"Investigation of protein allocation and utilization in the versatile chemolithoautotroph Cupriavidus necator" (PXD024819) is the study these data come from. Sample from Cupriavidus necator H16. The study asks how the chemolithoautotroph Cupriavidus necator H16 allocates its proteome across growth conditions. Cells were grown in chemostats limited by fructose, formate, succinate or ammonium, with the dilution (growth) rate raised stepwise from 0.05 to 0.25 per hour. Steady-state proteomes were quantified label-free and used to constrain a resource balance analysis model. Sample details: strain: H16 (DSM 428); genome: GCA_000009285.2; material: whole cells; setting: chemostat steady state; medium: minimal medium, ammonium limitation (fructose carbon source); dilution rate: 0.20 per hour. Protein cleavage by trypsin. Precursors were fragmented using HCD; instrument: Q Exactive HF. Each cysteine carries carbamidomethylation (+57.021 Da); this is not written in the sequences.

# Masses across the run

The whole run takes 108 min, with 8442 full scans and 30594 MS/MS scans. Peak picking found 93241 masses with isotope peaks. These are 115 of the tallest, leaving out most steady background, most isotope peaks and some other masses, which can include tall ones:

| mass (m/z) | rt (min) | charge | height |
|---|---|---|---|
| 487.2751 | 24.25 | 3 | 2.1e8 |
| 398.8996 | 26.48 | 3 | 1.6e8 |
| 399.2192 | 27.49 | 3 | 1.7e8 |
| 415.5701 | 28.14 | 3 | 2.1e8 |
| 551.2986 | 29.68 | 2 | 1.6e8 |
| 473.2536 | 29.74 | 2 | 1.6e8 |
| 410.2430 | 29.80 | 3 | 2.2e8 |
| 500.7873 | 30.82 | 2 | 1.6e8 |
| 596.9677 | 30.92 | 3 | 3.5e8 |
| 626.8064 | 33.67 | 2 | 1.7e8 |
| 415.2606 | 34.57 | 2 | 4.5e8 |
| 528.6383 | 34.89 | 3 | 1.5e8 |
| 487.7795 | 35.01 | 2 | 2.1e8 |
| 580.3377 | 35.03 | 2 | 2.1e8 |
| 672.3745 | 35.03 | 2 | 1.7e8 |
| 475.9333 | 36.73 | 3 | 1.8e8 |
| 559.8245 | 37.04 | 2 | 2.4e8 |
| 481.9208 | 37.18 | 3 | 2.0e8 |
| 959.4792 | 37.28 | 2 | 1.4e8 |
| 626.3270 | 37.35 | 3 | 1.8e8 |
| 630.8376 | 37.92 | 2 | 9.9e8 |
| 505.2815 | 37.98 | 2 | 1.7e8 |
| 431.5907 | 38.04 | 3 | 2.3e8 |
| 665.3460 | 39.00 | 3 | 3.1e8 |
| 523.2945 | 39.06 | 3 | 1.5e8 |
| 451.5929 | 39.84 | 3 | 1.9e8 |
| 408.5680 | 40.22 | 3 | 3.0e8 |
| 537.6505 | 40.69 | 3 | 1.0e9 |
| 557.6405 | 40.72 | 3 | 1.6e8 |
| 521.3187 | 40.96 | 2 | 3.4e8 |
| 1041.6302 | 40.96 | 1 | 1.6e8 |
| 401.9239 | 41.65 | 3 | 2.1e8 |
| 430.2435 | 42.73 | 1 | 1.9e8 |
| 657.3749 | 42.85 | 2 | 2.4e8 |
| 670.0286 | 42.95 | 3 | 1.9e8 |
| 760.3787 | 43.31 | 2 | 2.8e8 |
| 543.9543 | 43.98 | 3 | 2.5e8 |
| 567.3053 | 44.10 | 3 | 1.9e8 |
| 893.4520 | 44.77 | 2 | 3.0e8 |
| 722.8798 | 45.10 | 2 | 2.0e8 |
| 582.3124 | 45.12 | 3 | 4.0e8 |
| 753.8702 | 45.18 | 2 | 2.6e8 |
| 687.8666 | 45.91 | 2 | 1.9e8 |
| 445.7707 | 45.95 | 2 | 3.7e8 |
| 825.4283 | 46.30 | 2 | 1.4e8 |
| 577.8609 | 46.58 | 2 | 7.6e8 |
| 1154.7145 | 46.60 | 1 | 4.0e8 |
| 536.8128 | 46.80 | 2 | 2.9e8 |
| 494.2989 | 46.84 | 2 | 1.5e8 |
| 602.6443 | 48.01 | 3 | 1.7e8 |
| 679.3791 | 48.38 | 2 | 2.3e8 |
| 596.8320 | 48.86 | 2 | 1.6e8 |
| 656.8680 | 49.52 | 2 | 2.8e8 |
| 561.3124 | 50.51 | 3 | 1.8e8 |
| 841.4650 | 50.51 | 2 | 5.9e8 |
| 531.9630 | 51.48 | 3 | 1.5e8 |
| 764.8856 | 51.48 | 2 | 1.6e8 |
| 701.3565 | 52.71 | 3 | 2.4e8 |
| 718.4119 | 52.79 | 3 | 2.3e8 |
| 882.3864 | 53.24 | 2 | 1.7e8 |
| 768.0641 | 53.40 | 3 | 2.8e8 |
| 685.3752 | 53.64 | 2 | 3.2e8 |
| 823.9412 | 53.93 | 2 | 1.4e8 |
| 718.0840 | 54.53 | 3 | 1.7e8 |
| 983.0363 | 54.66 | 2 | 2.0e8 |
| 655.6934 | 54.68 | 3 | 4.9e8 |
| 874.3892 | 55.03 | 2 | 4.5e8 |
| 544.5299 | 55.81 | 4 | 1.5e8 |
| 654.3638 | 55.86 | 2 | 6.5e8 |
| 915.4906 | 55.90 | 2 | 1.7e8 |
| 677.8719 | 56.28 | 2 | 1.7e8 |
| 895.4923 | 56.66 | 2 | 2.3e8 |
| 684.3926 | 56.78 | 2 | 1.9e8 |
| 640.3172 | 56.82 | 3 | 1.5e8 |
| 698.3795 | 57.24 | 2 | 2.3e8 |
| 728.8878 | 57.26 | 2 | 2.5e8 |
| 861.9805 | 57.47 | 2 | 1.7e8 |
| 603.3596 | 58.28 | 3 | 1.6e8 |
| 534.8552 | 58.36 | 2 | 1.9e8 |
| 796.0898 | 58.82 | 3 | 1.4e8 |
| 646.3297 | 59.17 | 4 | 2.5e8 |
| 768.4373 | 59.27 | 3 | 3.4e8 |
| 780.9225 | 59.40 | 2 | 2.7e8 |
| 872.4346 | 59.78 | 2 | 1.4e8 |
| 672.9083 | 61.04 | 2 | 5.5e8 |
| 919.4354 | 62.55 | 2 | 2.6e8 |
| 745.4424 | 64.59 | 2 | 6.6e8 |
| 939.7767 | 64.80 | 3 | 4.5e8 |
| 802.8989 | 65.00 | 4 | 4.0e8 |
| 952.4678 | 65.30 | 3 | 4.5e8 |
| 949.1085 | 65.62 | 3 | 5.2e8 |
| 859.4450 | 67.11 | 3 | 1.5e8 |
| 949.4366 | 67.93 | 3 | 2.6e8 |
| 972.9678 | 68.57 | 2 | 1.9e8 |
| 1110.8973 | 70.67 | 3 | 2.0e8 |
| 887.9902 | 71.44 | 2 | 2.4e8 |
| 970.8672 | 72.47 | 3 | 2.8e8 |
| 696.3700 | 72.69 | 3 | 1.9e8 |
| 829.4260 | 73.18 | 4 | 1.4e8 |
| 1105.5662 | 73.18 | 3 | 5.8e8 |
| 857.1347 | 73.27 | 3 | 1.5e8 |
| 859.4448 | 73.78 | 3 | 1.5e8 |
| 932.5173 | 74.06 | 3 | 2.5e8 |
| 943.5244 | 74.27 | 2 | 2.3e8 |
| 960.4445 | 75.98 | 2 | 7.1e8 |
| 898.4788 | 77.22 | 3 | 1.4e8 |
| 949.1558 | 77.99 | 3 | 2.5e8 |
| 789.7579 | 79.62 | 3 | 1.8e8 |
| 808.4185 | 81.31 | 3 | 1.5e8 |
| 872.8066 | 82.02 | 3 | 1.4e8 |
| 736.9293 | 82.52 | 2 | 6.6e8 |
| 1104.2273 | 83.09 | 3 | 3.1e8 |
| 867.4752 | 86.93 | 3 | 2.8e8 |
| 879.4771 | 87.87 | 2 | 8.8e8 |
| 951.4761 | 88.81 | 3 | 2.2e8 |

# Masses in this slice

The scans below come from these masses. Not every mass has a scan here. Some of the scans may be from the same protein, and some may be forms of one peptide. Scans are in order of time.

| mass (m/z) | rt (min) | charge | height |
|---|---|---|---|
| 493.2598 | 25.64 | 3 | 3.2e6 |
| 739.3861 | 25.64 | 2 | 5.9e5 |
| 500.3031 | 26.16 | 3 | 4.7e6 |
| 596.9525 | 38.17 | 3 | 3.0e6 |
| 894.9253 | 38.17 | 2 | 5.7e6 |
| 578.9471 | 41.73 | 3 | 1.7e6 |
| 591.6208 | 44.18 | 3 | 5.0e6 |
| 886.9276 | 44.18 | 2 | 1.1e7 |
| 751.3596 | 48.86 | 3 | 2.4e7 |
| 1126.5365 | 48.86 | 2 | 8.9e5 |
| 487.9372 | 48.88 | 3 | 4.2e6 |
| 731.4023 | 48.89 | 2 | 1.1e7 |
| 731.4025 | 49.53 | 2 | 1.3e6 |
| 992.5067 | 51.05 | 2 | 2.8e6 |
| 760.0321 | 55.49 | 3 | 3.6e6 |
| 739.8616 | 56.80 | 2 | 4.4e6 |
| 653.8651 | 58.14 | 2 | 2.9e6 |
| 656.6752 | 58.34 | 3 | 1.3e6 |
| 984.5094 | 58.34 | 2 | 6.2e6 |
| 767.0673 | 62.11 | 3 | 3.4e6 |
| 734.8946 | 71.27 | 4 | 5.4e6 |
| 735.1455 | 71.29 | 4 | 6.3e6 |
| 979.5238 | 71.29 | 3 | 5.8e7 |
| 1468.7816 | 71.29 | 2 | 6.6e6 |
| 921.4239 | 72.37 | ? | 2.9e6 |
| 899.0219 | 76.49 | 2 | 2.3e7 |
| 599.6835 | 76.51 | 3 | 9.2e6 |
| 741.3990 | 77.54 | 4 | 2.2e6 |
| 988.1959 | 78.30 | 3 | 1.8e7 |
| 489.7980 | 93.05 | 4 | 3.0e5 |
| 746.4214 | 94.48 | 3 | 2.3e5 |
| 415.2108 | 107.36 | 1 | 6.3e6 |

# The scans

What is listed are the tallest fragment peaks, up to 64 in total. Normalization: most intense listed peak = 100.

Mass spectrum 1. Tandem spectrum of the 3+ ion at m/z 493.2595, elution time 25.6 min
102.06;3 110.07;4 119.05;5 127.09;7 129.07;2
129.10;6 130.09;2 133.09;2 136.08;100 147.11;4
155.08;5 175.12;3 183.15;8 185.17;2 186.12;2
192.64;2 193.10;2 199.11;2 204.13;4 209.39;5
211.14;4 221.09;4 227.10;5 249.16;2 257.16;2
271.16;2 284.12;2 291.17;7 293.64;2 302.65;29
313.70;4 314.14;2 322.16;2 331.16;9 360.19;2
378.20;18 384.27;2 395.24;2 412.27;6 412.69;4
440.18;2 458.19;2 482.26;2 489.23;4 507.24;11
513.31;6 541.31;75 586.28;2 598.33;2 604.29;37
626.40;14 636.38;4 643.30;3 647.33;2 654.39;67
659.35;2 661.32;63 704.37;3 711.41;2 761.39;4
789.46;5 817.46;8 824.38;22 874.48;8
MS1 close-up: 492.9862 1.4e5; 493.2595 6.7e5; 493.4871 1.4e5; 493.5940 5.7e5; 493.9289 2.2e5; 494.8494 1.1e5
What each peak is: 147.11 [y1+]; 204.13 [y2+]; 291.17 [y3+]; 378.20 [y4+]; 507.24 [y5+]; 604.29 [y6+]; 302.65 [y6++]; 661.32 [y7+]; 331.16 [y7++]; 824.38 [y8+]; 412.69 [y8++]; 412.27 [b4+]; 541.31 [b5+]; 271.16 [b5++]; 654.39 [b6+]; 817.46 [b7+]; 874.48 [b8+]; 129.10 [y1-H2O+]; 130.09 [y1-NH3+]; 186.12 [y2-H2O+]; 360.19 [y4-H2O+]; 489.23 [y5-H2O+]; 586.28 [y6-H2O+]; 293.64 [y6-H2O++]; 643.30 [y7-H2O+]; 322.16 [y7-H2O++]; 395.24 [b4-NH3+]; 636.38 [b6-H2O+]; 384.27 [a4+]; 513.31 [a5+]; 626.40 [a6+]; 789.46 [a7+]; 127.09 [int. GP-CO]; 155.08 [int. GP]; 193.10 [int. YG-CO]; 199.11 [int. PE-CO]; 221.09 [int. YG]; 227.10 [int. PE]; 284.12 [int. GPE]; 314.14 [int. PES]; 458.19 [int. PESSG]; 102.06 [Imm-E]; 136.08 [Imm-Y]
Potential peptides:
* GRVVEIYGPESSGK, confident
From: Protein RecA (recA, Q0KE78)

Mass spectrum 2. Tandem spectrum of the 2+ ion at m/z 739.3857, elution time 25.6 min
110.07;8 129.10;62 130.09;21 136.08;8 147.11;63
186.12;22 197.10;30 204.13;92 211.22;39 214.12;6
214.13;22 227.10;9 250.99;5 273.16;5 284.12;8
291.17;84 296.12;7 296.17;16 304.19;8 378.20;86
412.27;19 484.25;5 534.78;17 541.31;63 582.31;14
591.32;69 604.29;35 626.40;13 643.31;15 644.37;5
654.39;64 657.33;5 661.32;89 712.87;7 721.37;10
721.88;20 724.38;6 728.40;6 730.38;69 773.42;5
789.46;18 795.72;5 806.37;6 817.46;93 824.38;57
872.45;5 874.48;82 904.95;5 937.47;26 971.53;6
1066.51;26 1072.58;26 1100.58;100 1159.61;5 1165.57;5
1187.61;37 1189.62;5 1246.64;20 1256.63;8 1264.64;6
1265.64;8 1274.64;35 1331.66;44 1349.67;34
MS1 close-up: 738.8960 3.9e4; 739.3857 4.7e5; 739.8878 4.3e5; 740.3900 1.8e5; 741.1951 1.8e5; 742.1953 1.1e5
Same neutral mass as scan 1, at another charge and at about the same time. Shared peaks include that scan's b8+, y1+, y2+, y3+, y4+, y6+, y7+ and y8+.
What each peak is: 147.11 [y1+]; 204.13 [y2+]; 291.17 [y3+]; 378.20 [y4+]; 604.29 [y6+]; 661.32 [y7+]; 824.38 [y8+]; 937.47 [y9+]; 1066.51 [y10+]; 1165.57 [y11+]; 1264.64 [y12+]; 214.13 [b2+]; 412.27 [b4+]; 541.31 [b5+]; 654.39 [b6+]; 817.46 [b7+]; 874.48 [b8+]; 971.53 [b9+]; 1100.58 [b10+]; 1187.61 [b11+]; 1274.64 [b12+]; 1331.66 [b13+]; 129.10 [y1-H2O+]; 130.09 [y1-NH3+]; 186.12 [y2-H2O+]; 273.16 [y3-H2O+]; 643.31 [y7-H2O+]; 806.37 [y8-H2O+]; 1246.64 [y12-H2O+]; 197.10 [b2-NH3+]; 296.17 [b3-NH3+]; 1256.63 [b12-H2O+]; 657.33 [b13-H2O++]; 789.46 [a7+]; 1072.58 [a10+]; 1159.61 [a11+]; 730.38 [parent-H2O++]; 227.10 [int. PE]; 284.12 [int. GPE]; 136.08 [Imm-Y]; 1265.64 [y12+ isotope]
Potential peptides:
* GRVVEIYGPESSGK, confident
From: Protein RecA (recA, Q0KE78)

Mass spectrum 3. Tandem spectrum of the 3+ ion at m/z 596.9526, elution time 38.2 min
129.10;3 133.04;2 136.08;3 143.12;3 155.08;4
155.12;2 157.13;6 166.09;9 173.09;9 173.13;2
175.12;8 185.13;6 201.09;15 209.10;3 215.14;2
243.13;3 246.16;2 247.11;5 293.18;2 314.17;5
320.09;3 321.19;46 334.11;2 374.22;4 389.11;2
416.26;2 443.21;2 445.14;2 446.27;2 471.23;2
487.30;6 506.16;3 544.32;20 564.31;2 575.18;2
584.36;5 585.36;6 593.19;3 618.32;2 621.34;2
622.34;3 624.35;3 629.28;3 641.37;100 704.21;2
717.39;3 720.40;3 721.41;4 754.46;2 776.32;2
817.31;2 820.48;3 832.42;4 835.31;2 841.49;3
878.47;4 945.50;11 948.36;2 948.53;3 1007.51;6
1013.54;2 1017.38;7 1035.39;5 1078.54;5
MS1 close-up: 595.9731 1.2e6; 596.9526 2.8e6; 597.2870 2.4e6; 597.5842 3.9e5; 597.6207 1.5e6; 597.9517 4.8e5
What each peak is: 175.12 [y1+]; 246.16 [y2+]; 374.22 [y3+]; 487.30 [y4+]; 544.32 [y5+]; 641.37 [y6+]; 321.19 [y6++]; 754.46 [y7+]; 841.49 [y8+]; 1013.54 [y10+]; 201.09 [b2+]; 314.17 [b3+]; 443.21 [b4+]; 629.28 [b6+]; 776.32 [b7+]; 948.36 [b9+]; 1035.39 [b10+]; 624.35 [y6-NH3+]; 1017.38 [b10-H2O+]; 173.09 [a2+]; 155.08 [int. PG]; 215.14 [int. EI-CO]; 243.13 [int. EI]; 320.09 [int. M[Oxidation]GD]; 334.11 [int. GEM[Oxidation]]
Potential peptides:
* AEIEGEM[Oxidation]GDSLPGLQAR, confident
From: Protein RecA (recA, Q0KE78)

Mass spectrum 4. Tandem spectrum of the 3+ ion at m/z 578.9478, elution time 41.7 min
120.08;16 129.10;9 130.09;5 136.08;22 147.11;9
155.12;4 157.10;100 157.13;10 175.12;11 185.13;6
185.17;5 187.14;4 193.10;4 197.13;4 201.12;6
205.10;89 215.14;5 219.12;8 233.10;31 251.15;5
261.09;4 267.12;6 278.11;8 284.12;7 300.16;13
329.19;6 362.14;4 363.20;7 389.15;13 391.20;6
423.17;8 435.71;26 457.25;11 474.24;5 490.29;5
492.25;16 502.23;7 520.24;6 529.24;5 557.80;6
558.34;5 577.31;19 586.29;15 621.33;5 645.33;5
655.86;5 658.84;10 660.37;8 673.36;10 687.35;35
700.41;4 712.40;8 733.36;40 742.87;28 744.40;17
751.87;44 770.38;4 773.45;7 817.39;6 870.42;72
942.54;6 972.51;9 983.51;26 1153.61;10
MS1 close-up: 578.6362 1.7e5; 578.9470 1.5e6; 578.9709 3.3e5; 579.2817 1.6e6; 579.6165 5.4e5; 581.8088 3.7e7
What each peak is: 175.12 [y1+]; 329.19 [y3+]; 457.25 [y4+]; 586.29 [y5+]; 733.36 [y6+]; 870.42 [y7+]; 435.71 [y7++]; 983.51 [y8+]; 492.25 [y8++]; 1153.61 [y10+]; 577.31 [y10++]; 658.84 [y11++]; 687.35 [y12++]; 751.87 [y13++]; 817.39 [y14++]; 233.10 [b2+]; 362.14 [b3+]; 742.87 [y13-H2O++]; 205.10 [a2+]; 251.15 [int. IH]; 261.09 [int. ME]; 278.11 [int. GYG]; 391.20 [int. GYGL]; 120.08 [Imm-F]; 136.08 [Imm-Y]
Potential peptides:
* TMEGYGLIHFEQGPR, confident
From: Putative transcriptional regulator (H16_B1505, Q0K132)

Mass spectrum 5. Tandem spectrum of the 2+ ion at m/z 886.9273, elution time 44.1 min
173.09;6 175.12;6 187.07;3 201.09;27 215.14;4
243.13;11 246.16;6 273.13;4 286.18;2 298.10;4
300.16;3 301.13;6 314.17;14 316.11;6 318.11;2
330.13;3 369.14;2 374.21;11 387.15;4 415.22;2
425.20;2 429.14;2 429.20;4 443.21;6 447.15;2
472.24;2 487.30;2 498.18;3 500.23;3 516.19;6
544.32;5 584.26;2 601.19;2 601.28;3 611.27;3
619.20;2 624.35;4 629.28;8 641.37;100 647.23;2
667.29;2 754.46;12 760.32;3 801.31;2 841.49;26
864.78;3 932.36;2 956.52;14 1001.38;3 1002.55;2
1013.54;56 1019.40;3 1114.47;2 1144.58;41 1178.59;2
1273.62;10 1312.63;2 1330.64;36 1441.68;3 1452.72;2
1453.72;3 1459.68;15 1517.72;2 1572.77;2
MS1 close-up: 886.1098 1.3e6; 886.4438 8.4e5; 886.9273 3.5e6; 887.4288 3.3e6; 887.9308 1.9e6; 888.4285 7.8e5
Relative to scan 3, the neutral mass is about 16.00 Da lighter. Recurring here: that scan's y2+, y3+, y4+, y5+, y6+, y7+, y8+ and y10+. Moved by the same mass: scan 3's b7+ to 760.32, b9+ to 932.36, b10+ to 1019.40.
What each peak is: 175.12 [y1+]; 246.16 [y2+]; 374.21 [y3+]; 487.30 [y4+]; 544.32 [y5+]; 641.37 [y6+]; 754.46 [y7+]; 841.49 [y8+]; 956.52 [y9+]; 1013.54 [y10+]; 1144.58 [y11+]; 1273.62 [y12+]; 1330.64 [y13+]; 1459.68 [y14+]; 1572.77 [y15+]; 201.09 [b2+]; 314.17 [b3+]; 443.21 [b4+]; 500.23 [b5+]; 629.28 [b6+]; 760.32 [b7+]; 932.36 [b9+]; 1019.40 [b10+]; 624.35 [y6-NH3+]; 1312.63 [y13-H2O+]; 1441.68 [y14-H2O+]; 425.20 [b4-H2O+]; 611.27 [b6-H2O+]; 1001.38 [b10-H2O+]; 1114.47 [b11-H2O+]; 173.09 [a2+]; 286.18 [a3+]; 415.22 [a4+]; 472.24 [a5+]; 601.28 [a6+]; 187.07 [int. EG]; 215.14 [int. EI-CO]; 243.13 [int. EI]; 298.10 [int. EGE-H2O]; 300.16 [int. IEG]; 316.11 [int. EGE]; 318.11 [int. GEM]; 429.20 [int. EIEG]; 447.15 [int. EGEM]
Potential peptides:
* AEIEGEMGDSLPGLQAR, confident
From: Protein RecA (recA, Q0KE78)

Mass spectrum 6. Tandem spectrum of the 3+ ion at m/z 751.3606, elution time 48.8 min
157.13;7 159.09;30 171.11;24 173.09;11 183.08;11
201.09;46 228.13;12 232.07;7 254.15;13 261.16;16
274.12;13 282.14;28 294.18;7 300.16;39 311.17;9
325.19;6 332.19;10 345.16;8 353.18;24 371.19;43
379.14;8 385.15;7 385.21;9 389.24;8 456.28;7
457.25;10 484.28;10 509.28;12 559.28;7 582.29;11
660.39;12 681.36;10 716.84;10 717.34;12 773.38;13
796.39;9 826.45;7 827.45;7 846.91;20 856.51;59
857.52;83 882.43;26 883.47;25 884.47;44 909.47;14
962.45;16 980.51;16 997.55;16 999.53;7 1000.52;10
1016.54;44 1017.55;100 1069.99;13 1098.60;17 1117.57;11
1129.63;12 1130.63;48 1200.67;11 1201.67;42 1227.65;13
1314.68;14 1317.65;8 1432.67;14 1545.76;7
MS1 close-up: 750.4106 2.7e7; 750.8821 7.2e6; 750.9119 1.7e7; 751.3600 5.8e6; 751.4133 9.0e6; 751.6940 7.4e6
What each peak is: 261.16 [y2+]; 332.19 [y3+]; 582.29 [y5+]; 681.36 [y6+]; 796.39 [y7+]; 909.47 [y8+]; 980.51 [y9+]; 1117.57 [y10+]; 559.28 [y10++]; 1317.65 [y12+]; 1432.67 [y13+]; 716.84 [y13++]; 1545.76 [y14+]; 773.38 [y14++]; 846.91 [y15++]; 882.43 [y16++]; 962.45 [y17++]; 1069.99 [y20++]; 171.11 [b2+]; 228.13 [b3+]; 311.17 [b4-H2O+]; 379.14 [int. CAF]; 717.34 [y13++ isotope]
Potential peptides:
* LGGTCAFIDAEHALDVSYANK, confident
From: Protein RecA (recA, Q0KE78)
Probable co-eluting peptide: EAVAICPVGTILEK/2 at m/z 750.41, with 201.09 [b2+]; 300.16 [b3+]; 371.19 [b4+]; 389.24 [y3+]; 484.28 [b5+]; 660.39 [y6+]; 856.51 [y8+]; 1016.54 [y9+]; 1129.63 [y10+]; 1200.67 [y11+]

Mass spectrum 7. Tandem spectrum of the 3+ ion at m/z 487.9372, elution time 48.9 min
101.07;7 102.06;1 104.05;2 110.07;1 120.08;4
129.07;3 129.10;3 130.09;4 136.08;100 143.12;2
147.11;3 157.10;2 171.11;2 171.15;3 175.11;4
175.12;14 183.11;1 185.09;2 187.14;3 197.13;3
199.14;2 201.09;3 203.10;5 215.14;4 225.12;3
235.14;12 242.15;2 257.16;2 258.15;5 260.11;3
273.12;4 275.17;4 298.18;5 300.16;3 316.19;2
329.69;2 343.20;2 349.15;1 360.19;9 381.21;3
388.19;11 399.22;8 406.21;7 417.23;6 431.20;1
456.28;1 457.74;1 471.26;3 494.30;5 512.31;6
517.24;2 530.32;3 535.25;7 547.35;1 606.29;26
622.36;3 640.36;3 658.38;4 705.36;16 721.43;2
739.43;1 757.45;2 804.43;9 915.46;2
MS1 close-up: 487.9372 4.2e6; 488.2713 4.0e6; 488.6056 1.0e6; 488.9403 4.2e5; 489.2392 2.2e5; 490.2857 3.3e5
What each peak is: 147.11 [y1+]; 275.17 [y2+]; 406.21 [y3+]; 535.25 [y4+]; 606.29 [y5+]; 705.36 [y6+]; 804.43 [y7+]; 203.10 [b2+]; 316.19 [b3+]; 417.23 [b4+]; 530.32 [b5+]; 658.38 [b6+]; 757.45 [b7+]; 129.10 [y1-H2O+]; 130.09 [y1-NH3+]; 257.16 [y2-H2O+]; 258.15 [y2-NH3+]; 517.24 [y4-H2O+]; 915.46 [y8-NH3+]; 457.74 [y8-H2O++]; 185.09 [b2-H2O+]; 298.18 [b3-H2O+]; 399.22 [b4-H2O+]; 512.31 [b5-H2O+]; 640.36 [b6-H2O+]; 739.43 [b7-H2O+]; 175.11 [a2+]; 300.16 [int. VAE]; 343.20 [int. TLQ]; 431.20 [int. VAEM]; 456.28 [int. LTLQ]; 101.07 [Imm-Q]; 102.06 [Imm-E]; 104.05 [Imm-M]
Potential peptides:
* TTLTLQVVAEMQK, confident
From: Protein RecA (recA, Q0KE78)

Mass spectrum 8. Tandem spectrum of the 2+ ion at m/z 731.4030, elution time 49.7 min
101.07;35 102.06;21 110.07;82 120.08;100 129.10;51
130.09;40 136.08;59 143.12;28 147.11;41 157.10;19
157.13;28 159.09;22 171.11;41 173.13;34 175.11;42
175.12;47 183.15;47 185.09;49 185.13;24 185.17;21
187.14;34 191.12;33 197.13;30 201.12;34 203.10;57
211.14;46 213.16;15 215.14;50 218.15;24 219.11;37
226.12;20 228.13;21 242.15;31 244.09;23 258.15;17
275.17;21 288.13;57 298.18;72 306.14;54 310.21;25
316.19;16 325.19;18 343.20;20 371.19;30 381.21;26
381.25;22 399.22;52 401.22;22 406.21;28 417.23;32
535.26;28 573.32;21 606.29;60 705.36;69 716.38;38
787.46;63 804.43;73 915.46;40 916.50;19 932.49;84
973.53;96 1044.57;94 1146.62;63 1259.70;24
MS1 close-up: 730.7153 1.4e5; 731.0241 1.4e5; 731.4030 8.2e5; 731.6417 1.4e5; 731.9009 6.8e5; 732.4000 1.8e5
Same neutral mass as scan 7, at another charge. The peaks in common include that scan's b4+, y1+, y2+, y3+, y4+, y5+, y6+ and y7+.
What each peak is: 147.11 [y1+]; 275.17 [y2+]; 406.21 [y3+]; 535.26 [y4+]; 606.29 [y5+]; 705.36 [y6+]; 804.43 [y7+]; 932.49 [y8+]; 1146.62 [y10+]; 1259.70 [y11+]; 203.10 [b2+]; 316.19 [b3+]; 417.23 [b4+]; 129.10 [y1-H2O+]; 130.09 [y1-NH3+]; 258.15 [y2-NH3+]; 915.46 [y8-NH3+]; 185.09 [b2-H2O+]; 298.18 [b3-H2O+]; 399.22 [b4-H2O+]; 175.11 [a2+]; 325.19 [int. TLQ-H2O]; 343.20 [int. TLQ]; 101.07 [Imm-Q]; 102.06 [Imm-E]
Potential peptides:
* TTLTLQVVAEMQK, confident
From: Protein RecA (recA, Q0KE78)
Probable co-eluting peptide: AFSIAGGGDTLAAIAK/2 at m/z 731.90, with 218.15 [y2+]; 219.11 [b2+]; 306.14 [b3+]; 916.50 [y10+]; 973.53 [y11+]; 1044.57 [y12+]

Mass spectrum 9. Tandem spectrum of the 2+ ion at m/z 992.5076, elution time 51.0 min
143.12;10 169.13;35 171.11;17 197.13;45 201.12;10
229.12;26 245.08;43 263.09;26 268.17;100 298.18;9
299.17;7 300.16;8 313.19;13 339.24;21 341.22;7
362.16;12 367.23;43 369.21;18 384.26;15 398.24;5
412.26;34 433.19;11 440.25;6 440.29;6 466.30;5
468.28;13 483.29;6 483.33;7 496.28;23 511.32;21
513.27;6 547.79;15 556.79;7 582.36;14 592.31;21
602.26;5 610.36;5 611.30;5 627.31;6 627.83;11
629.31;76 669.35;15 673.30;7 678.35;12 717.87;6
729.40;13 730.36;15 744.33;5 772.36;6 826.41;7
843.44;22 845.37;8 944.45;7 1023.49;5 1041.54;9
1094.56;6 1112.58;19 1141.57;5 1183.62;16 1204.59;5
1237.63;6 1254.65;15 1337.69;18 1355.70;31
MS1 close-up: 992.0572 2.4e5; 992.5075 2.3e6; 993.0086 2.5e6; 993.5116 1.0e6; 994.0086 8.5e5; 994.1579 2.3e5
What each peak is: 263.09 [y2+]; 362.16 [y3+]; 433.19 [y4+]; 629.31 [y6+]; 730.36 [y7+]; 1141.57 [y12+]; 313.19 [b4+]; 412.26 [b5+]; 511.32 [b6+]; 582.36 [b7+]; 729.40 [b8+]; 843.44 [b9+]; 1041.54 [b11+]; 1112.58 [b12+]; 1183.62 [b13+]; 1254.65 [b14+]; 1355.70 [b15+]; 245.08 [y2-H2O+]; 611.30 [y6-H2O+]; 826.41 [b9-NH3+]; 1094.56 [b12-H2O+]; 1237.63 [b14-NH3+]; 1337.69 [b15-H2O+]; 384.26 [a5+]; 483.33 [a6+]; 143.12 [int. LG-CO]; 169.13 [int. PV-CO]; 171.11 [int. LG]; 197.13 [int. PV]; 201.12 [int. VE-CO]; 229.12 [int. VE]; 268.17 [int. PVA]; 298.18 [int. TPV]; 300.16 [int. AVE]; 341.22 [int. ALGV]; 367.23 [int. PVAV]; 369.21 [int. ATPV]; 496.28 [int. PVAVE]; 513.27 [int. PTAAAT]
Potential peptides:
* AALGVVAM[Oxidation]NPTAAATPVAVED, confident
From: Protein RecA (recA, Q0KE78)

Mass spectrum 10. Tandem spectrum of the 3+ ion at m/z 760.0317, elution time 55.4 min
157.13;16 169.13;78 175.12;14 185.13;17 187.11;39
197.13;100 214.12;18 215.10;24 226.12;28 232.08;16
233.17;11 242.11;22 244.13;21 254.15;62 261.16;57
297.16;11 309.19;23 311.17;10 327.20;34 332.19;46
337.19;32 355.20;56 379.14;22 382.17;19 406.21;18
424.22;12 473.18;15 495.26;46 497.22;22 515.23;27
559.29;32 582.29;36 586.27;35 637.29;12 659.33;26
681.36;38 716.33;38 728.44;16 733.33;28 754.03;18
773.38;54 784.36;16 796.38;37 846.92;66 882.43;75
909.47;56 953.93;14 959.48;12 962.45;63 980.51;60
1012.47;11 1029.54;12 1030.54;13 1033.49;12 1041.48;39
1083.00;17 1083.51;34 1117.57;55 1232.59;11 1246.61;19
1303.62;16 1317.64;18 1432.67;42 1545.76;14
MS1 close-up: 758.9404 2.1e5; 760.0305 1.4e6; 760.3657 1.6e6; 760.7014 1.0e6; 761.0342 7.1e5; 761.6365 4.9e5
Against scan 6, this peptide measures about 26.01 Da heavier. The peaks in common include that scan's y10++, y12+, y13+, y14+, y14++, y15++, y16++ and y17++. Shifted by that mass: that scan's b2+ to 197.13, b3+ to 254.15.
What each peak is: 261.16 [y2+]; 332.19 [y3+]; 495.26 [y4+]; 582.29 [y5+]; 681.36 [y6+]; 796.38 [y7+]; 909.47 [y8+]; 980.51 [y9+]; 1117.57 [y10+]; 559.29 [y10++]; 1246.61 [y11+]; 1317.64 [y12+]; 659.33 [y12++]; 1432.67 [y13+]; 1545.76 [y14+]; 773.38 [y14++]; 846.92 [y15++]; 882.43 [y16++]; 962.45 [y17++]; 1041.48 [y19++]; 197.13 [b2+]; 254.15 [b3+]; 355.20 [b4+]; 515.23 [b5+]; 586.27 [b6+]; 733.33 [b7+]; 244.13 [y2-NH3+]; 953.93 [y17-NH3++]; 337.19 [b4-H2O+]; 497.22 [b5-H2O+]; 169.13 [a2+]; 327.20 [a4+]; 754.03 [parent-H2O+++]; 157.13 [int. AL-CO]; 185.13 [int. AL]; 187.11 [int. VS]; 215.10 [int. DV]; 232.08 [int. CA]; 379.14 [int. CAF]
Potential peptides:
* [Delta:H(2)C(2)]-LGGTCAFIDAEHALDVSYANK, likely
From: Protein RecA (recA, Q0KE78), if the peptide is right

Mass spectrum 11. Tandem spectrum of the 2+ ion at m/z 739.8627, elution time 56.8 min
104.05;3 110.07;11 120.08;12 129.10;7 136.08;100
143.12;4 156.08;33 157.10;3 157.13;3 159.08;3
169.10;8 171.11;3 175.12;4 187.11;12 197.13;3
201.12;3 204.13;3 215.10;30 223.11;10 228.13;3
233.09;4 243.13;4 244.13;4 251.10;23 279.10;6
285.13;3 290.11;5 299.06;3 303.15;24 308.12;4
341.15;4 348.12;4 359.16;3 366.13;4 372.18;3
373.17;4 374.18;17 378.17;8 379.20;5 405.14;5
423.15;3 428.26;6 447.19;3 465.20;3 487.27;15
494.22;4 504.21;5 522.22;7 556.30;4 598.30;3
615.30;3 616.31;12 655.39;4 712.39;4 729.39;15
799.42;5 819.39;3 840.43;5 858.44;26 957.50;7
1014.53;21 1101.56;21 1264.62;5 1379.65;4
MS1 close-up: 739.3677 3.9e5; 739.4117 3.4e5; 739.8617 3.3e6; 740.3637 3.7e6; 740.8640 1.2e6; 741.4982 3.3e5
What each peak is: 156.08 [y1+]; 303.15 [y2+]; 374.18 [y3+]; 487.27 [y4+]; 616.31 [y5+]; 729.39 [y6+]; 858.44 [y7+]; 957.50 [y8+]; 1014.53 [y9+]; 1101.56 [y10+]; 1264.62 [y11+]; 1379.65 [y12+]; 215.10 [b2+]; 378.17 [b3+]; 465.20 [b4+]; 522.22 [b5+]; 285.13 [y2-H2O+]; 598.30 [y5-H2O+]; 840.43 [y7-H2O+]; 447.19 [b4-H2O+]; 504.21 [b5-H2O+]; 187.11 [a2+]; 494.22 [a5+]; 129.10 [int. GV-CO]; 157.10 [int. GV]; 223.11 [int. YS-CO]; 233.09 [int. YS-H2O]; 243.13 [int. EL]; 244.13 [int. SGV]; 251.10 [int. YS]; 279.10 [int. DY]; 290.11 [int. YSG-H2O]; 308.12 [int. YSG]; 348.12 [int. DYS-H2O]; 366.13 [int. DYS]; 372.18 [int. ELE]; 373.17 [int. SGVE]; 423.15 [int. DYSG]; 110.07 [Imm-H]; 120.08 [Imm-F]; 136.08 [Imm-Y]
Potential peptides:
* VDYSGVELELAFH, confident
From: Putative transcriptional regulator (H16_B1505, Q0K132)

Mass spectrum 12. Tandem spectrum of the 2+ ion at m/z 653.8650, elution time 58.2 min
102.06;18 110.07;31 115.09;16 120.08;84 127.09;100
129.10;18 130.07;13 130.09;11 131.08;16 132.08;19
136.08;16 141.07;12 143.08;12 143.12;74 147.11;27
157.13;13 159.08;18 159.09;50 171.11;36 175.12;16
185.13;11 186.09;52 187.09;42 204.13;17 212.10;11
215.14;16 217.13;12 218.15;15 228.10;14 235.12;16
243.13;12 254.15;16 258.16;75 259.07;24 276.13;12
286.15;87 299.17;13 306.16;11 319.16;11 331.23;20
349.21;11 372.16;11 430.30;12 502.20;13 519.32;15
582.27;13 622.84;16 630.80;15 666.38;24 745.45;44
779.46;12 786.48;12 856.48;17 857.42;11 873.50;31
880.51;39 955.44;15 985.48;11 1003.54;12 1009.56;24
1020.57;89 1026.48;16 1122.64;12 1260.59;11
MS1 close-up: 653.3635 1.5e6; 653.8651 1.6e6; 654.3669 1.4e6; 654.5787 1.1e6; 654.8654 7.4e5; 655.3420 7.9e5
What each peak is: 147.11 [y1+]; 218.15 [y2+]; 331.23 [y3+]; 430.30 [y4+]; 745.45 [y7+]; 873.50 [y8+]; 1020.57 [y9+]; 286.15 [b2+]; 129.10 [y1-H2O+]; 130.09 [y1-NH3+]; 856.48 [y8-NH3+]; 1003.54 [y9-NH3+]; 258.16 [a2+]; 120.08 [Imm-F]; 159.09 [Imm-W]
Potential peptides:
* VWFQSLDVLAK with an M+1 precursor, confident
From: Putative transcriptional regulator (H16_B1505, Q0K132)

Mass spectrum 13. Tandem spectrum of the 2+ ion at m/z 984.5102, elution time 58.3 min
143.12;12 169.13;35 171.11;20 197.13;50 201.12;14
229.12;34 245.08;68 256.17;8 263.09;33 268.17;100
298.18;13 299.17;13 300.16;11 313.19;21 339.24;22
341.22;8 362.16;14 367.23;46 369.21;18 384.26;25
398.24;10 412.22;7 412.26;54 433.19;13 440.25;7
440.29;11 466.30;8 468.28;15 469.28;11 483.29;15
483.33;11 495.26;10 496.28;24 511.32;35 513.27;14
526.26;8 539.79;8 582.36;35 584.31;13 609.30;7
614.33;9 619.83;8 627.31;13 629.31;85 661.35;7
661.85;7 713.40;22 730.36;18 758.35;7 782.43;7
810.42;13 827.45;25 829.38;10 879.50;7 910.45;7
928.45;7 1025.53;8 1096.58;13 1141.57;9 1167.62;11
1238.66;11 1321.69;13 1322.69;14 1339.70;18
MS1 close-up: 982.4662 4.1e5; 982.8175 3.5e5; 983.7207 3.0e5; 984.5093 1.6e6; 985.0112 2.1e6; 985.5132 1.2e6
Relative to scan 9, this peptide measures about 15.99 Da lighter. The peaks in common include that scan's b6+, b7+, y2+, y3+, y4+, y6+, y7+ and y12+. Moved by the same mass: that scan's b8+ to 713.40, b9+ to 827.45, b12+ to 1096.58, b13+ to 1167.62, b14+ to 1238.66.
What each peak is: 263.09 [y2+]; 362.16 [y3+]; 433.19 [y4+]; 629.31 [y6+]; 730.36 [y7+]; 1141.57 [y12+]; 256.17 [b3+]; 313.19 [b4+]; 412.26 [b5+]; 511.32 [b6+]; 582.36 [b7+]; 713.40 [b8+]; 827.45 [b9+]; 1096.58 [b12+]; 1167.62 [b13+]; 1238.66 [b14+]; 1339.70 [b15+]; 245.08 [y2-H2O+]; 810.42 [b9-NH3+]; 1321.69 [b15-H2O+]; 384.26 [a5+]; 483.33 [a6+]; 143.12 [int. LG-CO]; 169.13 [int. PV-CO]; 171.11 [int. LG]; 197.13 [int. PV]; 201.12 [int. VE-CO]; 229.12 [int. VE]; 268.17 [int. PVA]; 298.18 [int. TPV]; 300.16 [int. AVE]; 341.22 [int. ALGV]; 367.23 [int. PVAV]; 369.21 [int. ATPV]; 412.22 [int. PTAAA]; 496.28 [int. PVAVE]; 513.27 [int. PTAAAT]; 1322.69 [b15-H2O+ isotope]
Potential peptides:
* AALGVVAMNPTAAATPVAVED, confident
From: Protein RecA (recA, Q0KE78)

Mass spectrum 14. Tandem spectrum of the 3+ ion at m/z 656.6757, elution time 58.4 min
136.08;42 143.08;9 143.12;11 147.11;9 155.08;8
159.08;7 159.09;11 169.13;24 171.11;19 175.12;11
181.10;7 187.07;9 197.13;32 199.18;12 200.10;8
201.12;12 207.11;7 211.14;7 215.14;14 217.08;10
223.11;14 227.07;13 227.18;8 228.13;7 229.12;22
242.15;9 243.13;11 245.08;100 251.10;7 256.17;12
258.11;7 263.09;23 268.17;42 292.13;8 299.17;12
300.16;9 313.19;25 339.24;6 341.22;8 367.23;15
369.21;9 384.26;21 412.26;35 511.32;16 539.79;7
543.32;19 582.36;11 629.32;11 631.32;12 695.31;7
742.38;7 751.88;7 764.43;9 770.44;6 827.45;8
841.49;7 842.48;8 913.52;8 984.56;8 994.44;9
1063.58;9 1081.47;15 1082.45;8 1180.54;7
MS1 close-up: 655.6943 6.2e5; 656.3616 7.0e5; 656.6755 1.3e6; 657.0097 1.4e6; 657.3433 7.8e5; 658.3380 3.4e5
Same neutral mass as scan 13, in a different charge state and at about the same time. The peaks in common include scan 13's b3+, b4+, b5+, b6+, b7+, b9+, y2+ and y6+.
What each peak is: 263.09 [y2+]; 629.32 [y6+]; 143.08 [b2+]; 256.17 [b3+]; 313.19 [b4+]; 412.26 [b5+]; 511.32 [b6+]; 582.36 [b7+]; 827.45 [b9+]; 245.08 [y2-H2O+]; 384.26 [a5+]; 242.15 [int. ALG]; 268.17 [int. PVA]; 300.16 [int. AVE]; 341.22 [int. ALGV]; 367.23 [int. PVAV]; 369.21 [int. ATPV]
Potential peptides:
* AALGVVAMNPTAAATPVAVED, probable
From: Protein RecA (recA, Q0KE78)

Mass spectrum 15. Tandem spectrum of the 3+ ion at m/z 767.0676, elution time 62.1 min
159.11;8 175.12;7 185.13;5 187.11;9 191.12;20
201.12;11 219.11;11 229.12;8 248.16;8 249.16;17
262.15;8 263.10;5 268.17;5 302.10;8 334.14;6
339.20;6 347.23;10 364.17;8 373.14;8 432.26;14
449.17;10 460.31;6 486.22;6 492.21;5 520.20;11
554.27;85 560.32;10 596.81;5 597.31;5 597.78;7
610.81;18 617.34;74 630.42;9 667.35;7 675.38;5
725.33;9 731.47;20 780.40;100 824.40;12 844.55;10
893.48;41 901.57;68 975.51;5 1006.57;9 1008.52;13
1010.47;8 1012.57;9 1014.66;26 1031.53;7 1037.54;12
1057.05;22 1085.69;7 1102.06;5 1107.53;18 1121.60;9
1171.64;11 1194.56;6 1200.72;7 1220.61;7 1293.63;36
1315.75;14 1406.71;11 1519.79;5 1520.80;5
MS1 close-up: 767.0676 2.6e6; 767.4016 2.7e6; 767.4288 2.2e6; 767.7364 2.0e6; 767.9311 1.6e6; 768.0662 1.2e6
What each peak is: 175.12 [y1+]; 262.15 [y2+]; 432.26 [y4+]; 560.32 [y5+]; 617.34 [y6+]; 780.40 [y7+]; 893.48 [y8+]; 1006.57 [y9+]; 1121.60 [y10+]; 1008.52 [y17++]; 1057.05 [y18++]; 187.11 [b2+]; 1031.53 [b9+]; 1293.63 [b11+]; 1406.71 [b12+]; 1519.79 [b13+]; 667.35 [b6-NH3+]; 159.11 [a2+]; 191.12 [int. AF-CO]; 201.12 [int. IS]; 219.11 [int. AF]; 229.12 [int. DI]; 263.10 [int. FD]; 1520.80 [b13+ isotope]
Potential peptides:
* VSPPFREAFFDILYGQGISR, confident
From: Protein RecA (recA, Q0KE78)

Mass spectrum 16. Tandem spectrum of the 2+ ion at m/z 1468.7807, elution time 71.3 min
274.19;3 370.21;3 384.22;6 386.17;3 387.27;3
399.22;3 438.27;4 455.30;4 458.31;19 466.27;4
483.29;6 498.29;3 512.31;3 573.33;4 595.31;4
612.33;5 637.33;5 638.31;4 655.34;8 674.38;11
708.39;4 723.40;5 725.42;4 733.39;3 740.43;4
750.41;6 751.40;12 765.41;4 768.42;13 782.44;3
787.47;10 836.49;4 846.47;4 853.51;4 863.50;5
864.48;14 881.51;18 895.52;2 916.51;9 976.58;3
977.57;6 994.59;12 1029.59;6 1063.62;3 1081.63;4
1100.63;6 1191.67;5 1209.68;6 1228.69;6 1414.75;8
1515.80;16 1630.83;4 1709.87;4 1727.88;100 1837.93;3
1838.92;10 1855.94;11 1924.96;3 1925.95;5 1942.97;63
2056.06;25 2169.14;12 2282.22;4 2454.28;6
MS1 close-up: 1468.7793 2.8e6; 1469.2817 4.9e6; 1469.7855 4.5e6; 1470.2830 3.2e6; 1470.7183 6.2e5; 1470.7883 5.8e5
What each peak is: 274.19 [y2+]; 387.27 [y3+]; 458.31 [y4+]; 573.33 [y5+]; 674.38 [y6+]; 787.47 [y7+]; 916.51 [y8+]; 1029.59 [y9+]; 1100.63 [y10+]; 1228.69 [y11+]; 1414.75 [y13+]; 1515.80 [y14+]; 1630.83 [y15+]; 1727.88 [y16+]; 1855.94 [y17+]; 1942.97 [y18+]; 2056.06 [y19+]; 2169.14 [y20+]; 2282.22 [y21+]; 2454.28 [y23+]; 384.22 [b4+]; 483.29 [b5+]; 655.34 [b7+]; 768.42 [b8+]; 881.51 [b9+]; 994.59 [b10+]; 1081.63 [b11+]; 1209.68 [b12+]; 1709.87 [y16-H2O+]; 1837.93 [y17-H2O+]; 1838.92 [y17-NH3+]; 1924.96 [y18-H2O+]; 1925.95 [y18-NH3+]; 466.27 [b5-NH3+]; 637.33 [b7-H2O+]; 638.31 [b7-NH3+]; 750.41 [b8-H2O+]; 751.40 [b8-NH3+]; 863.50 [b9-H2O+]; 864.48 [b9-NH3+]; 976.58 [b10-H2O+]; 977.57 [b10-NH3+]; 1063.62 [b11-H2O+]; 1191.67 [b12-H2O+]; 455.30 [a5+]; 740.43 [a8+]; 853.51 [a9+]; 370.21 [int. GVNV]; 386.17 [int. NVGD]; 399.22 [int. GDLL]
Potential peptides:
* LGVNVGDLLISQPDTGEQALEITDALVR, confident
From: Protein RecA (recA, Q0KE78)

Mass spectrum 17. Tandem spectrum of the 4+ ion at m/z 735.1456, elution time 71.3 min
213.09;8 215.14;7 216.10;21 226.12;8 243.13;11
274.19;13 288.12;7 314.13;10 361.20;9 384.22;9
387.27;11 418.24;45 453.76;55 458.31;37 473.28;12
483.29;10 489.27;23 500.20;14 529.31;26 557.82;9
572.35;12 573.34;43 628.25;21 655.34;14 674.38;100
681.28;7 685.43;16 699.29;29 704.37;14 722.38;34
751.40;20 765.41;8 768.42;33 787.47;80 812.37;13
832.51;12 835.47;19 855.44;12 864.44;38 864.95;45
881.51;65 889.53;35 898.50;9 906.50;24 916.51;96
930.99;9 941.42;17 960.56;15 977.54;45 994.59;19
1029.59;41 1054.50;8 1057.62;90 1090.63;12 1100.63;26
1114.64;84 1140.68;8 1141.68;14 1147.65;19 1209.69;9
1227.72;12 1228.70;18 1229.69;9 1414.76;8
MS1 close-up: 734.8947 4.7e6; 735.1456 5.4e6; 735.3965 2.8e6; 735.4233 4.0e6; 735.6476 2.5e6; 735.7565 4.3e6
What each peak is: 274.19 [y2+]; 387.27 [y3+]; 458.31 [y4+]; 573.34 [y5+]; 674.38 [y6+]; 787.47 [y7+]; 916.51 [y8+]; 1029.59 [y9+]; 1100.63 [y10+]; 1228.70 [y11+]; 1414.76 [y13+]; 864.44 [y16++]; 384.22 [b4+]; 483.29 [b5+]; 655.34 [b7+]; 768.42 [b8+]; 881.51 [b9+]; 994.59 [b10+]; 1209.69 [b12+]; 898.50 [y8-H2O+]; 855.44 [y16-H2O++]; 751.40 [b8-NH3+]; 213.09 [int. PD]; 215.14 [int. IT]; 216.10 [int. SQ]; 226.12 [int. QP]; 243.13 [int. LE]; 288.12 [int. TGE]; 314.13 [int. PDT]; 500.20 [int. PDTGE]; 628.25 [int. PDTGEQ]; 864.95 [y16++ isotope]
Potential peptides:
* LGVNVGDLLISQPDTGEQALEITDALVR with an M+1 precursor, probable
From: Protein RecA (recA, Q0KE78)

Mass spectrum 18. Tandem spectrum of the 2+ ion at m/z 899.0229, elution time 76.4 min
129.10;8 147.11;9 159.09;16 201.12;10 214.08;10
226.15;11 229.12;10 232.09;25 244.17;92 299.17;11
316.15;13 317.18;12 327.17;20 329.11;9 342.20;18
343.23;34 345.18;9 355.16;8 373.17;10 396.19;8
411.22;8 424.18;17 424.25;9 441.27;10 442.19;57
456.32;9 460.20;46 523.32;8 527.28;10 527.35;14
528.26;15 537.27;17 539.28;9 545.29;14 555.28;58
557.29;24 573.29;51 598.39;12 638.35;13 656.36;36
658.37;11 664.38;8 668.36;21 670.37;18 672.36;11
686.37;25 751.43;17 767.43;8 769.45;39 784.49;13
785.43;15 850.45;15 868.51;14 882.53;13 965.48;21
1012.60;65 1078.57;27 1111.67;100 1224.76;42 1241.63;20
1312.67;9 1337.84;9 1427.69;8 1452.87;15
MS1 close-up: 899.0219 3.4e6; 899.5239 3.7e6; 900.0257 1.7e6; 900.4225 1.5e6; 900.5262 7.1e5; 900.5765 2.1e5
What each peak is: 147.11 [y1+]; 244.17 [y2+]; 343.23 [y3+]; 456.32 [y4+]; 527.35 [y5+]; 598.39 [y6+]; 784.49 [y8+]; 1012.60 [y10+]; 1111.67 [y11+]; 1224.76 [y12+]; 1337.84 [y13+]; 1452.87 [y14+]; 232.09 [b3+]; 345.18 [b4+]; 460.20 [b5+]; 573.29 [b6+]; 686.37 [b7+]; 785.43 [b8+]; 129.10 [y1-H2O+]; 226.15 [y2-H2O+]; 214.08 [b3-H2O+]; 327.17 [b4-H2O+]; 442.19 [b5-H2O+]; 555.28 [b6-H2O+]; 668.36 [b7-H2O+]; 767.43 [b8-H2O+]; 317.18 [a4+]; 545.29 [a6+]; 658.37 [a7+]; 201.12 [int. SI]; 229.12 [int. ID]; 316.15 [int. SID]; 342.20 [int. IDL]; 373.17 [int. GSID]; 441.27 [int. DLIV]
Potential peptides:
* SGSIDLIVIDSVAALVPK, confident
From: Protein RecA (recA, Q0KE78)

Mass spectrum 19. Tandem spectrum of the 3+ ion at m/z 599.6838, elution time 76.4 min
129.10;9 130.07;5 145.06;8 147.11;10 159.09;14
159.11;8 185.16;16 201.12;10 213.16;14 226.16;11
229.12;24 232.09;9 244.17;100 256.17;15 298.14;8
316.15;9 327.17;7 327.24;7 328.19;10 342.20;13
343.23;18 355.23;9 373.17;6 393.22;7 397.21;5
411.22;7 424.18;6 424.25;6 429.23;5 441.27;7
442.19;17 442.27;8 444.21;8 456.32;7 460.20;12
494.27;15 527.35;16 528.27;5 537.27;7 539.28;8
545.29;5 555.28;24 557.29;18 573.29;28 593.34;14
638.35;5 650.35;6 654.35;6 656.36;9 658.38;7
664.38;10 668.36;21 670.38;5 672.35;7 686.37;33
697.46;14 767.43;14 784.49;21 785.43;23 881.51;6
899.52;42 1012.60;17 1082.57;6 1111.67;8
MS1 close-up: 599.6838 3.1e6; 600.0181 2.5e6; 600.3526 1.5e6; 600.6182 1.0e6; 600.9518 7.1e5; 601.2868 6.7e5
The same neutral mass as scan 18, in a different charge state and at about the same time. Shared peaks include that scan's y1+, y2+, y3+, y4+, y5+, y8+, y10+ and y11+.
What each peak is: 147.11 [y1+]; 244.17 [y2+]; 343.23 [y3+]; 456.32 [y4+]; 527.35 [y5+]; 697.46 [y7+]; 784.49 [y8+]; 899.52 [y9+]; 1012.60 [y10+]; 1111.67 [y11+]; 145.06 [b2+]; 232.09 [b3+]; 460.20 [b5+]; 573.29 [b6+]; 686.37 [b7+]; 129.10 [y1-H2O+]; 226.16 [y2-H2O+]; 881.51 [y9-H2O+]; 327.17 [b4-H2O+]; 442.19 [b5-H2O+]; 555.28 [b6-H2O+]; 668.36 [b7-H2O+]; 767.43 [b8-H2O+]; 1082.57 [b11-H2O+]; 545.29 [a6+]; 658.38 [a7+]; 185.16 [int. IV-CO]; 201.12 [int. SI]; 213.16 [int. IV]; 229.12 [int. ID]; 256.17 [int. AAL]; 298.14 [int. SID-H2O]; 316.15 [int. SID]; 328.19 [int. VID]; 342.20 [int. IDL]; 355.23 [int. VAAL]; 373.17 [int. GSID]; 429.23 [int. SIDL]; 441.27 [int. DLIV]
Potential peptides:
* SGSIDLIVIDSVAALVPK, confident
From: Protein RecA (recA, Q0KE78)
Probable co-eluting peptide: ADWDAYLDWAVTAFR/3 at m/z 600.62, with 393.22 [y3+]; 494.27 [y4+]; 593.34 [y5+]; 664.38 [y6+]

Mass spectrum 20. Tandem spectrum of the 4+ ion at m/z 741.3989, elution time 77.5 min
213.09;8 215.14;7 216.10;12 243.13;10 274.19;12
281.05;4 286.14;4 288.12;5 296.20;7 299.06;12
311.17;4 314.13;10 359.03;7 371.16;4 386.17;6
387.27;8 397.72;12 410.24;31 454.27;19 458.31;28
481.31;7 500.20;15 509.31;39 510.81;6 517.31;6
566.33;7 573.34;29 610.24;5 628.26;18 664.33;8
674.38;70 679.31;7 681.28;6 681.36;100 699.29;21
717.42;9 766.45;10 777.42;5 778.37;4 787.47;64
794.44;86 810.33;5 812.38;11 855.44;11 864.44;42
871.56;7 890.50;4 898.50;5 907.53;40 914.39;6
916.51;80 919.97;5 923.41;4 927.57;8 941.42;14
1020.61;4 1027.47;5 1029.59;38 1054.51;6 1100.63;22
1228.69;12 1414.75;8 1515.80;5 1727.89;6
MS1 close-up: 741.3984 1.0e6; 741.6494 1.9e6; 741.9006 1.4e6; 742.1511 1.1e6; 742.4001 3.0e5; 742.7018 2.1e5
Compared with scan 16, the neutral mass is about 26.02 Da heavier. Recurring here: that scan's y7+, y8+, y9+, y10+, y11+, y13+, y14+ and y16+. Moved by the same mass: that scan's b4+ to 410.24, b5+ to 509.31, b7+ to 681.36, b8+ to 794.44, b9+ to 907.53.
What each peak is: 274.19 [y2+]; 387.27 [y3+]; 458.31 [y4+]; 573.34 [y5+]; 674.38 [y6+]; 787.47 [y7+]; 916.51 [y8+]; 1029.59 [y9+]; 1100.63 [y10+]; 1228.69 [y11+]; 1414.75 [y13+]; 1515.80 [y14+]; 1727.89 [y16+]; 864.44 [y16++]; 296.20 [b3+]; 410.24 [b4+]; 509.31 [b5+]; 566.33 [b6+]; 681.36 [b7+]; 794.44 [b8+]; 907.53 [b9+]; 1020.61 [b10+]; 898.50 [y8-H2O+]; 855.44 [y16-H2O++]; 664.33 [b7-NH3+]; 777.42 [b8-NH3+]; 890.50 [b9-NH3+]; 481.31 [a5+]; 766.45 [a8+]; 213.09 [int. PD]; 215.14 [int. IT]; 216.10 [int. SQ]; 243.13 [int. LE]; 286.14 [int. GDL]; 288.12 [int. TGE]; 314.13 [int. PDT]; 371.16 [int. PDTG]; 386.17 [int. NVGD]; 500.20 [int. PDTGE]; 628.26 [int. PDTGEQ]
Potential peptides:
* [Delta:H(2)C(2)]-LGVNVGDLLISQPDTGEQALEITDALVR, likely
From: Protein RecA (recA, Q0KE78), if the peptide is right

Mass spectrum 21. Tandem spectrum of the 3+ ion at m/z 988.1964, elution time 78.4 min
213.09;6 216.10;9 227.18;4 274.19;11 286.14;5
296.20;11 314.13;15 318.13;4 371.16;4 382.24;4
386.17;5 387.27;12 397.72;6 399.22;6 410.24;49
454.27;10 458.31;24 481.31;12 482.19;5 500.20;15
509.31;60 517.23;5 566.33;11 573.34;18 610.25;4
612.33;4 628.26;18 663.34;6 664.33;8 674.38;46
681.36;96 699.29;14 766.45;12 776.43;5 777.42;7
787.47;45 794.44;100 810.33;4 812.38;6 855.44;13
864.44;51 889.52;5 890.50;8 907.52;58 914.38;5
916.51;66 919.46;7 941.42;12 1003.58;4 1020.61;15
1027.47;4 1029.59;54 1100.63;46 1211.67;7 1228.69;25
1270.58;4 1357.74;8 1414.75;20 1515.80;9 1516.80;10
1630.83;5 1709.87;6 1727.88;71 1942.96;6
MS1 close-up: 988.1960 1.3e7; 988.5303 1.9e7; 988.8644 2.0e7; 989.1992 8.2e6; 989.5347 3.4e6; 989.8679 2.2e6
Against scan 16, this peptide measures about 26.02 Da heavier. Recurring here: scan 16's y9+, y10+, y11+, y13+, y14+, y15+, y16+ and y18+. Shifted by that mass: that scan's b4+ to 410.24, b5+ to 509.31, b7+ to 681.36, b8+ to 794.44, b9+ to 907.52.
What each peak is: 274.19 [y2+]; 387.27 [y3+]; 458.31 [y4+]; 573.34 [y5+]; 674.38 [y6+]; 787.47 [y7+]; 916.51 [y8+]; 1029.59 [y9+]; 1100.63 [y10+]; 1228.69 [y11+]; 1357.74 [y12+]; 1414.75 [y13+]; 1515.80 [y14+]; 1630.83 [y15+]; 1727.88 [y16+]; 864.44 [y16++]; 1942.96 [y18+]; 296.20 [b3+]; 410.24 [b4+]; 509.31 [b5+]; 566.33 [b6+]; 681.36 [b7+]; 794.44 [b8+]; 907.52 [b9+]; 1020.61 [b10+]; 1211.67 [y11-NH3+]; 1709.87 [y16-H2O+]; 855.44 [y16-H2O++]; 919.46 [y17-H2O++]; 663.34 [b7-H2O+]; 664.33 [b7-NH3+]; 776.43 [b8-H2O+]; 777.42 [b8-NH3+]; 889.52 [b9-H2O+]; 890.50 [b9-NH3+]; 1003.58 [b10-NH3+]; 382.24 [a4+]; 481.31 [a5+]; 766.45 [a8+]; 213.09 [int. PD]; 216.10 [int. SQ]; 227.18 [int. LL]; 286.14 [int. GDL]; 314.13 [int. PDT]; 371.16 [int. PDTG]; 386.17 [int. NVGD]; 399.22 [int. GDLL]; 500.20 [int. PDTGE]; 628.26 [int. PDTGEQ]; 1516.80 [y14+ isotope]
Potential peptides:
* [Delta:H(2)C(2)]-LGVNVGDLLISQPDTGEQALEITDALVR, likely
From: Protein RecA (recA, Q0KE78), if the peptide is right

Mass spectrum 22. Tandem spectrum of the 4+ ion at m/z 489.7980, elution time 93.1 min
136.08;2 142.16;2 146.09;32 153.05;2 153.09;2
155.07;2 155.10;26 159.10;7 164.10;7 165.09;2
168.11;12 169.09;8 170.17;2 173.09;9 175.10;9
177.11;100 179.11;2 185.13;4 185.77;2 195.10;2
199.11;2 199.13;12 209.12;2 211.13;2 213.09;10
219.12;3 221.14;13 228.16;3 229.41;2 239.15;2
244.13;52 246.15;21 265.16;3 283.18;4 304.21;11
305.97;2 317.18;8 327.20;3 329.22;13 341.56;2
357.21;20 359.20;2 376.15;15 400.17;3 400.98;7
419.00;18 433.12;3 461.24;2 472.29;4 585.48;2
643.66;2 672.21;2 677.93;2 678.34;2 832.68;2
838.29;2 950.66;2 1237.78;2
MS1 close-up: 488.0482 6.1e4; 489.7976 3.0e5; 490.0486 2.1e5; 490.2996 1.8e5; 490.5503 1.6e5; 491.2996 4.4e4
What each peak is: nothing assigned
Potential peptides: none found

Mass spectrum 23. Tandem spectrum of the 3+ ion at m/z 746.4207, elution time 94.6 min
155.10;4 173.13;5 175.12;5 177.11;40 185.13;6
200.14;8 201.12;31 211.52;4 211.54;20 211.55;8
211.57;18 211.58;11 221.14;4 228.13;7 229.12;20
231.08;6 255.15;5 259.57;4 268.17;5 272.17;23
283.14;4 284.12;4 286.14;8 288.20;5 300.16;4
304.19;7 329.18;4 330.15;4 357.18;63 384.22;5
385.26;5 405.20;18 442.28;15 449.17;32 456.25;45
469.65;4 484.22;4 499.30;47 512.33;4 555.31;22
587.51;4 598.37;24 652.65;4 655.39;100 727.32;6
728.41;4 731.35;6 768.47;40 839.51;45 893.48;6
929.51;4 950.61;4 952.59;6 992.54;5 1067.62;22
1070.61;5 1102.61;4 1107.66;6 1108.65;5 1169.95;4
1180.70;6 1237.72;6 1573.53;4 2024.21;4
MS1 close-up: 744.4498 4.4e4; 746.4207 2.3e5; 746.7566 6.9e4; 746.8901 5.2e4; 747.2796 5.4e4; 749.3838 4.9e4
What each peak is: 175.12 [y1+]; 272.17 [y2+]; 385.26 [y3+]; 442.28 [y4+]; 499.30 [y5+]; 598.37 [y6+]; 655.39 [y7+]; 768.47 [y8+]; 839.51 [y9+]; 952.59 [y10+]; 1067.62 [y11+]; 1180.70 [y12+]; 1237.72 [y13+]; 229.12 [b2+]; 357.18 [b3+]; 456.25 [b4+]; 555.31 [b5+]; 255.15 [y2-NH3+]; 201.12 [a2+]; 329.18 [a3+]; 185.13 [int. IA]; 200.14 [int. QV-CO]; 228.13 [int. QV]; 268.17 [int. GLP]; 286.14 [int. GLD]; 300.16 [int. DIA]
Potential peptides:
* DIQVVSTGSLGLDIALGVGGLPR, confident
From: Protein RecA (recA, Q0KE78)

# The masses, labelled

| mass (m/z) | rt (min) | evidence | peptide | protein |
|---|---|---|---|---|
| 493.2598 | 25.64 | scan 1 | GRVVEIYGPESSGK | recA |
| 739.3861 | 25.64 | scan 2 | GRVVEIYGPESSGK | recA |
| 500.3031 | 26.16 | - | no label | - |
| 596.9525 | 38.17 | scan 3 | AEIEGEM[Oxidation]GDSLPGLQAR | recA |
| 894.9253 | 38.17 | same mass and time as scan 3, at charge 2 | AEIEGEM[Oxidation]GDSLPGLQAR | recA |
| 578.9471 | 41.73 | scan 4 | TMEGYGLIHFEQGPR | Putative transcriptional regulator (Q0K132) |
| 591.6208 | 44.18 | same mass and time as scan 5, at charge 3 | AEIEGEMGDSLPGLQAR | recA |
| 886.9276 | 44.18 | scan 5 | AEIEGEMGDSLPGLQAR | recA |
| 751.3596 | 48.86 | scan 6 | LGGTCAFIDAEHALDVSYANK | recA |
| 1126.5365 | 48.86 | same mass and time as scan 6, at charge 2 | LGGTCAFIDAEHALDVSYANK | recA |
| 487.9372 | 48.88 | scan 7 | TTLTLQVVAEMQK | recA |
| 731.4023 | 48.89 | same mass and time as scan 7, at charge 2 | TTLTLQVVAEMQK | recA |
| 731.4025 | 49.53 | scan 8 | TTLTLQVVAEMQK | recA |
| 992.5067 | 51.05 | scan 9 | AALGVVAM[Oxidation]NPTAAATPVAVED | recA |
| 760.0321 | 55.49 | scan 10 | [Delta:H(2)C(2)]-LGGTCAFIDAEHALDVSYANK (uncertain) | recA, if the peptide is right |
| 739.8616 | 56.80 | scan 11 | VDYSGVELELAFH | Putative transcriptional regulator (Q0K132) |
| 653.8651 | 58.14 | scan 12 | VWFQSLDVLAK with an M+1 precursor | Putative transcriptional regulator (Q0K132) |
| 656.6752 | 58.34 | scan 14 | AALGVVAMNPTAAATPVAVED | recA |
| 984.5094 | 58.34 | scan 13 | AALGVVAMNPTAAATPVAVED | recA |
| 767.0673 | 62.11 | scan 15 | VSPPFREAFFDILYGQGISR | recA |
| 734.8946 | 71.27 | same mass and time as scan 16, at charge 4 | LGVNVGDLLISQPDTGEQALEITDALVR | recA |
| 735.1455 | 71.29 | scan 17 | LGVNVGDLLISQPDTGEQALEITDALVR with an M+1 precursor | recA |
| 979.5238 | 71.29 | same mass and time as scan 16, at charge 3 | LGVNVGDLLISQPDTGEQALEITDALVR | recA |
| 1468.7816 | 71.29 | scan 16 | LGVNVGDLLISQPDTGEQALEITDALVR | recA |
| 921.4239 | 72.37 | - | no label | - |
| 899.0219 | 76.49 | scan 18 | SGSIDLIVIDSVAALVPK | recA |
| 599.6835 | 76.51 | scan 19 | SGSIDLIVIDSVAALVPK | recA |
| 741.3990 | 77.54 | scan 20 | [Delta:H(2)C(2)]-LGVNVGDLLISQPDTGEQALEITDALVR (uncertain) | recA, if the peptide is right |
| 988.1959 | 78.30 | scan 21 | [Delta:H(2)C(2)]-LGVNVGDLLISQPDTGEQALEITDALVR (uncertain) | recA, if the peptide is right |
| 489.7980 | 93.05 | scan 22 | no label | - |
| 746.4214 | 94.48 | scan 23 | DIQVVSTGSLGLDIALGVGGLPR | recA |
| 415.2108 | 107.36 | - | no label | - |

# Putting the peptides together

- Scans 1, 2, 3, 5, 6, 7, 8, 9, 13, 14, 15, 16, 17, 18, 19 and 23: 9 peptides of Protein RecA (recA, Q0KE78). These scans cover residues 45-178, 260-279 and 334-354 of its 354 residues. Scans 10, 20 and 21 may belong here too.
- Scans 4, 11 and 12: 3 peptides of Putative transcriptional regulator (H16_B1505, Q0K132). These scans cover residues 37-47, 88-102 and 109-121 of its 121 residues.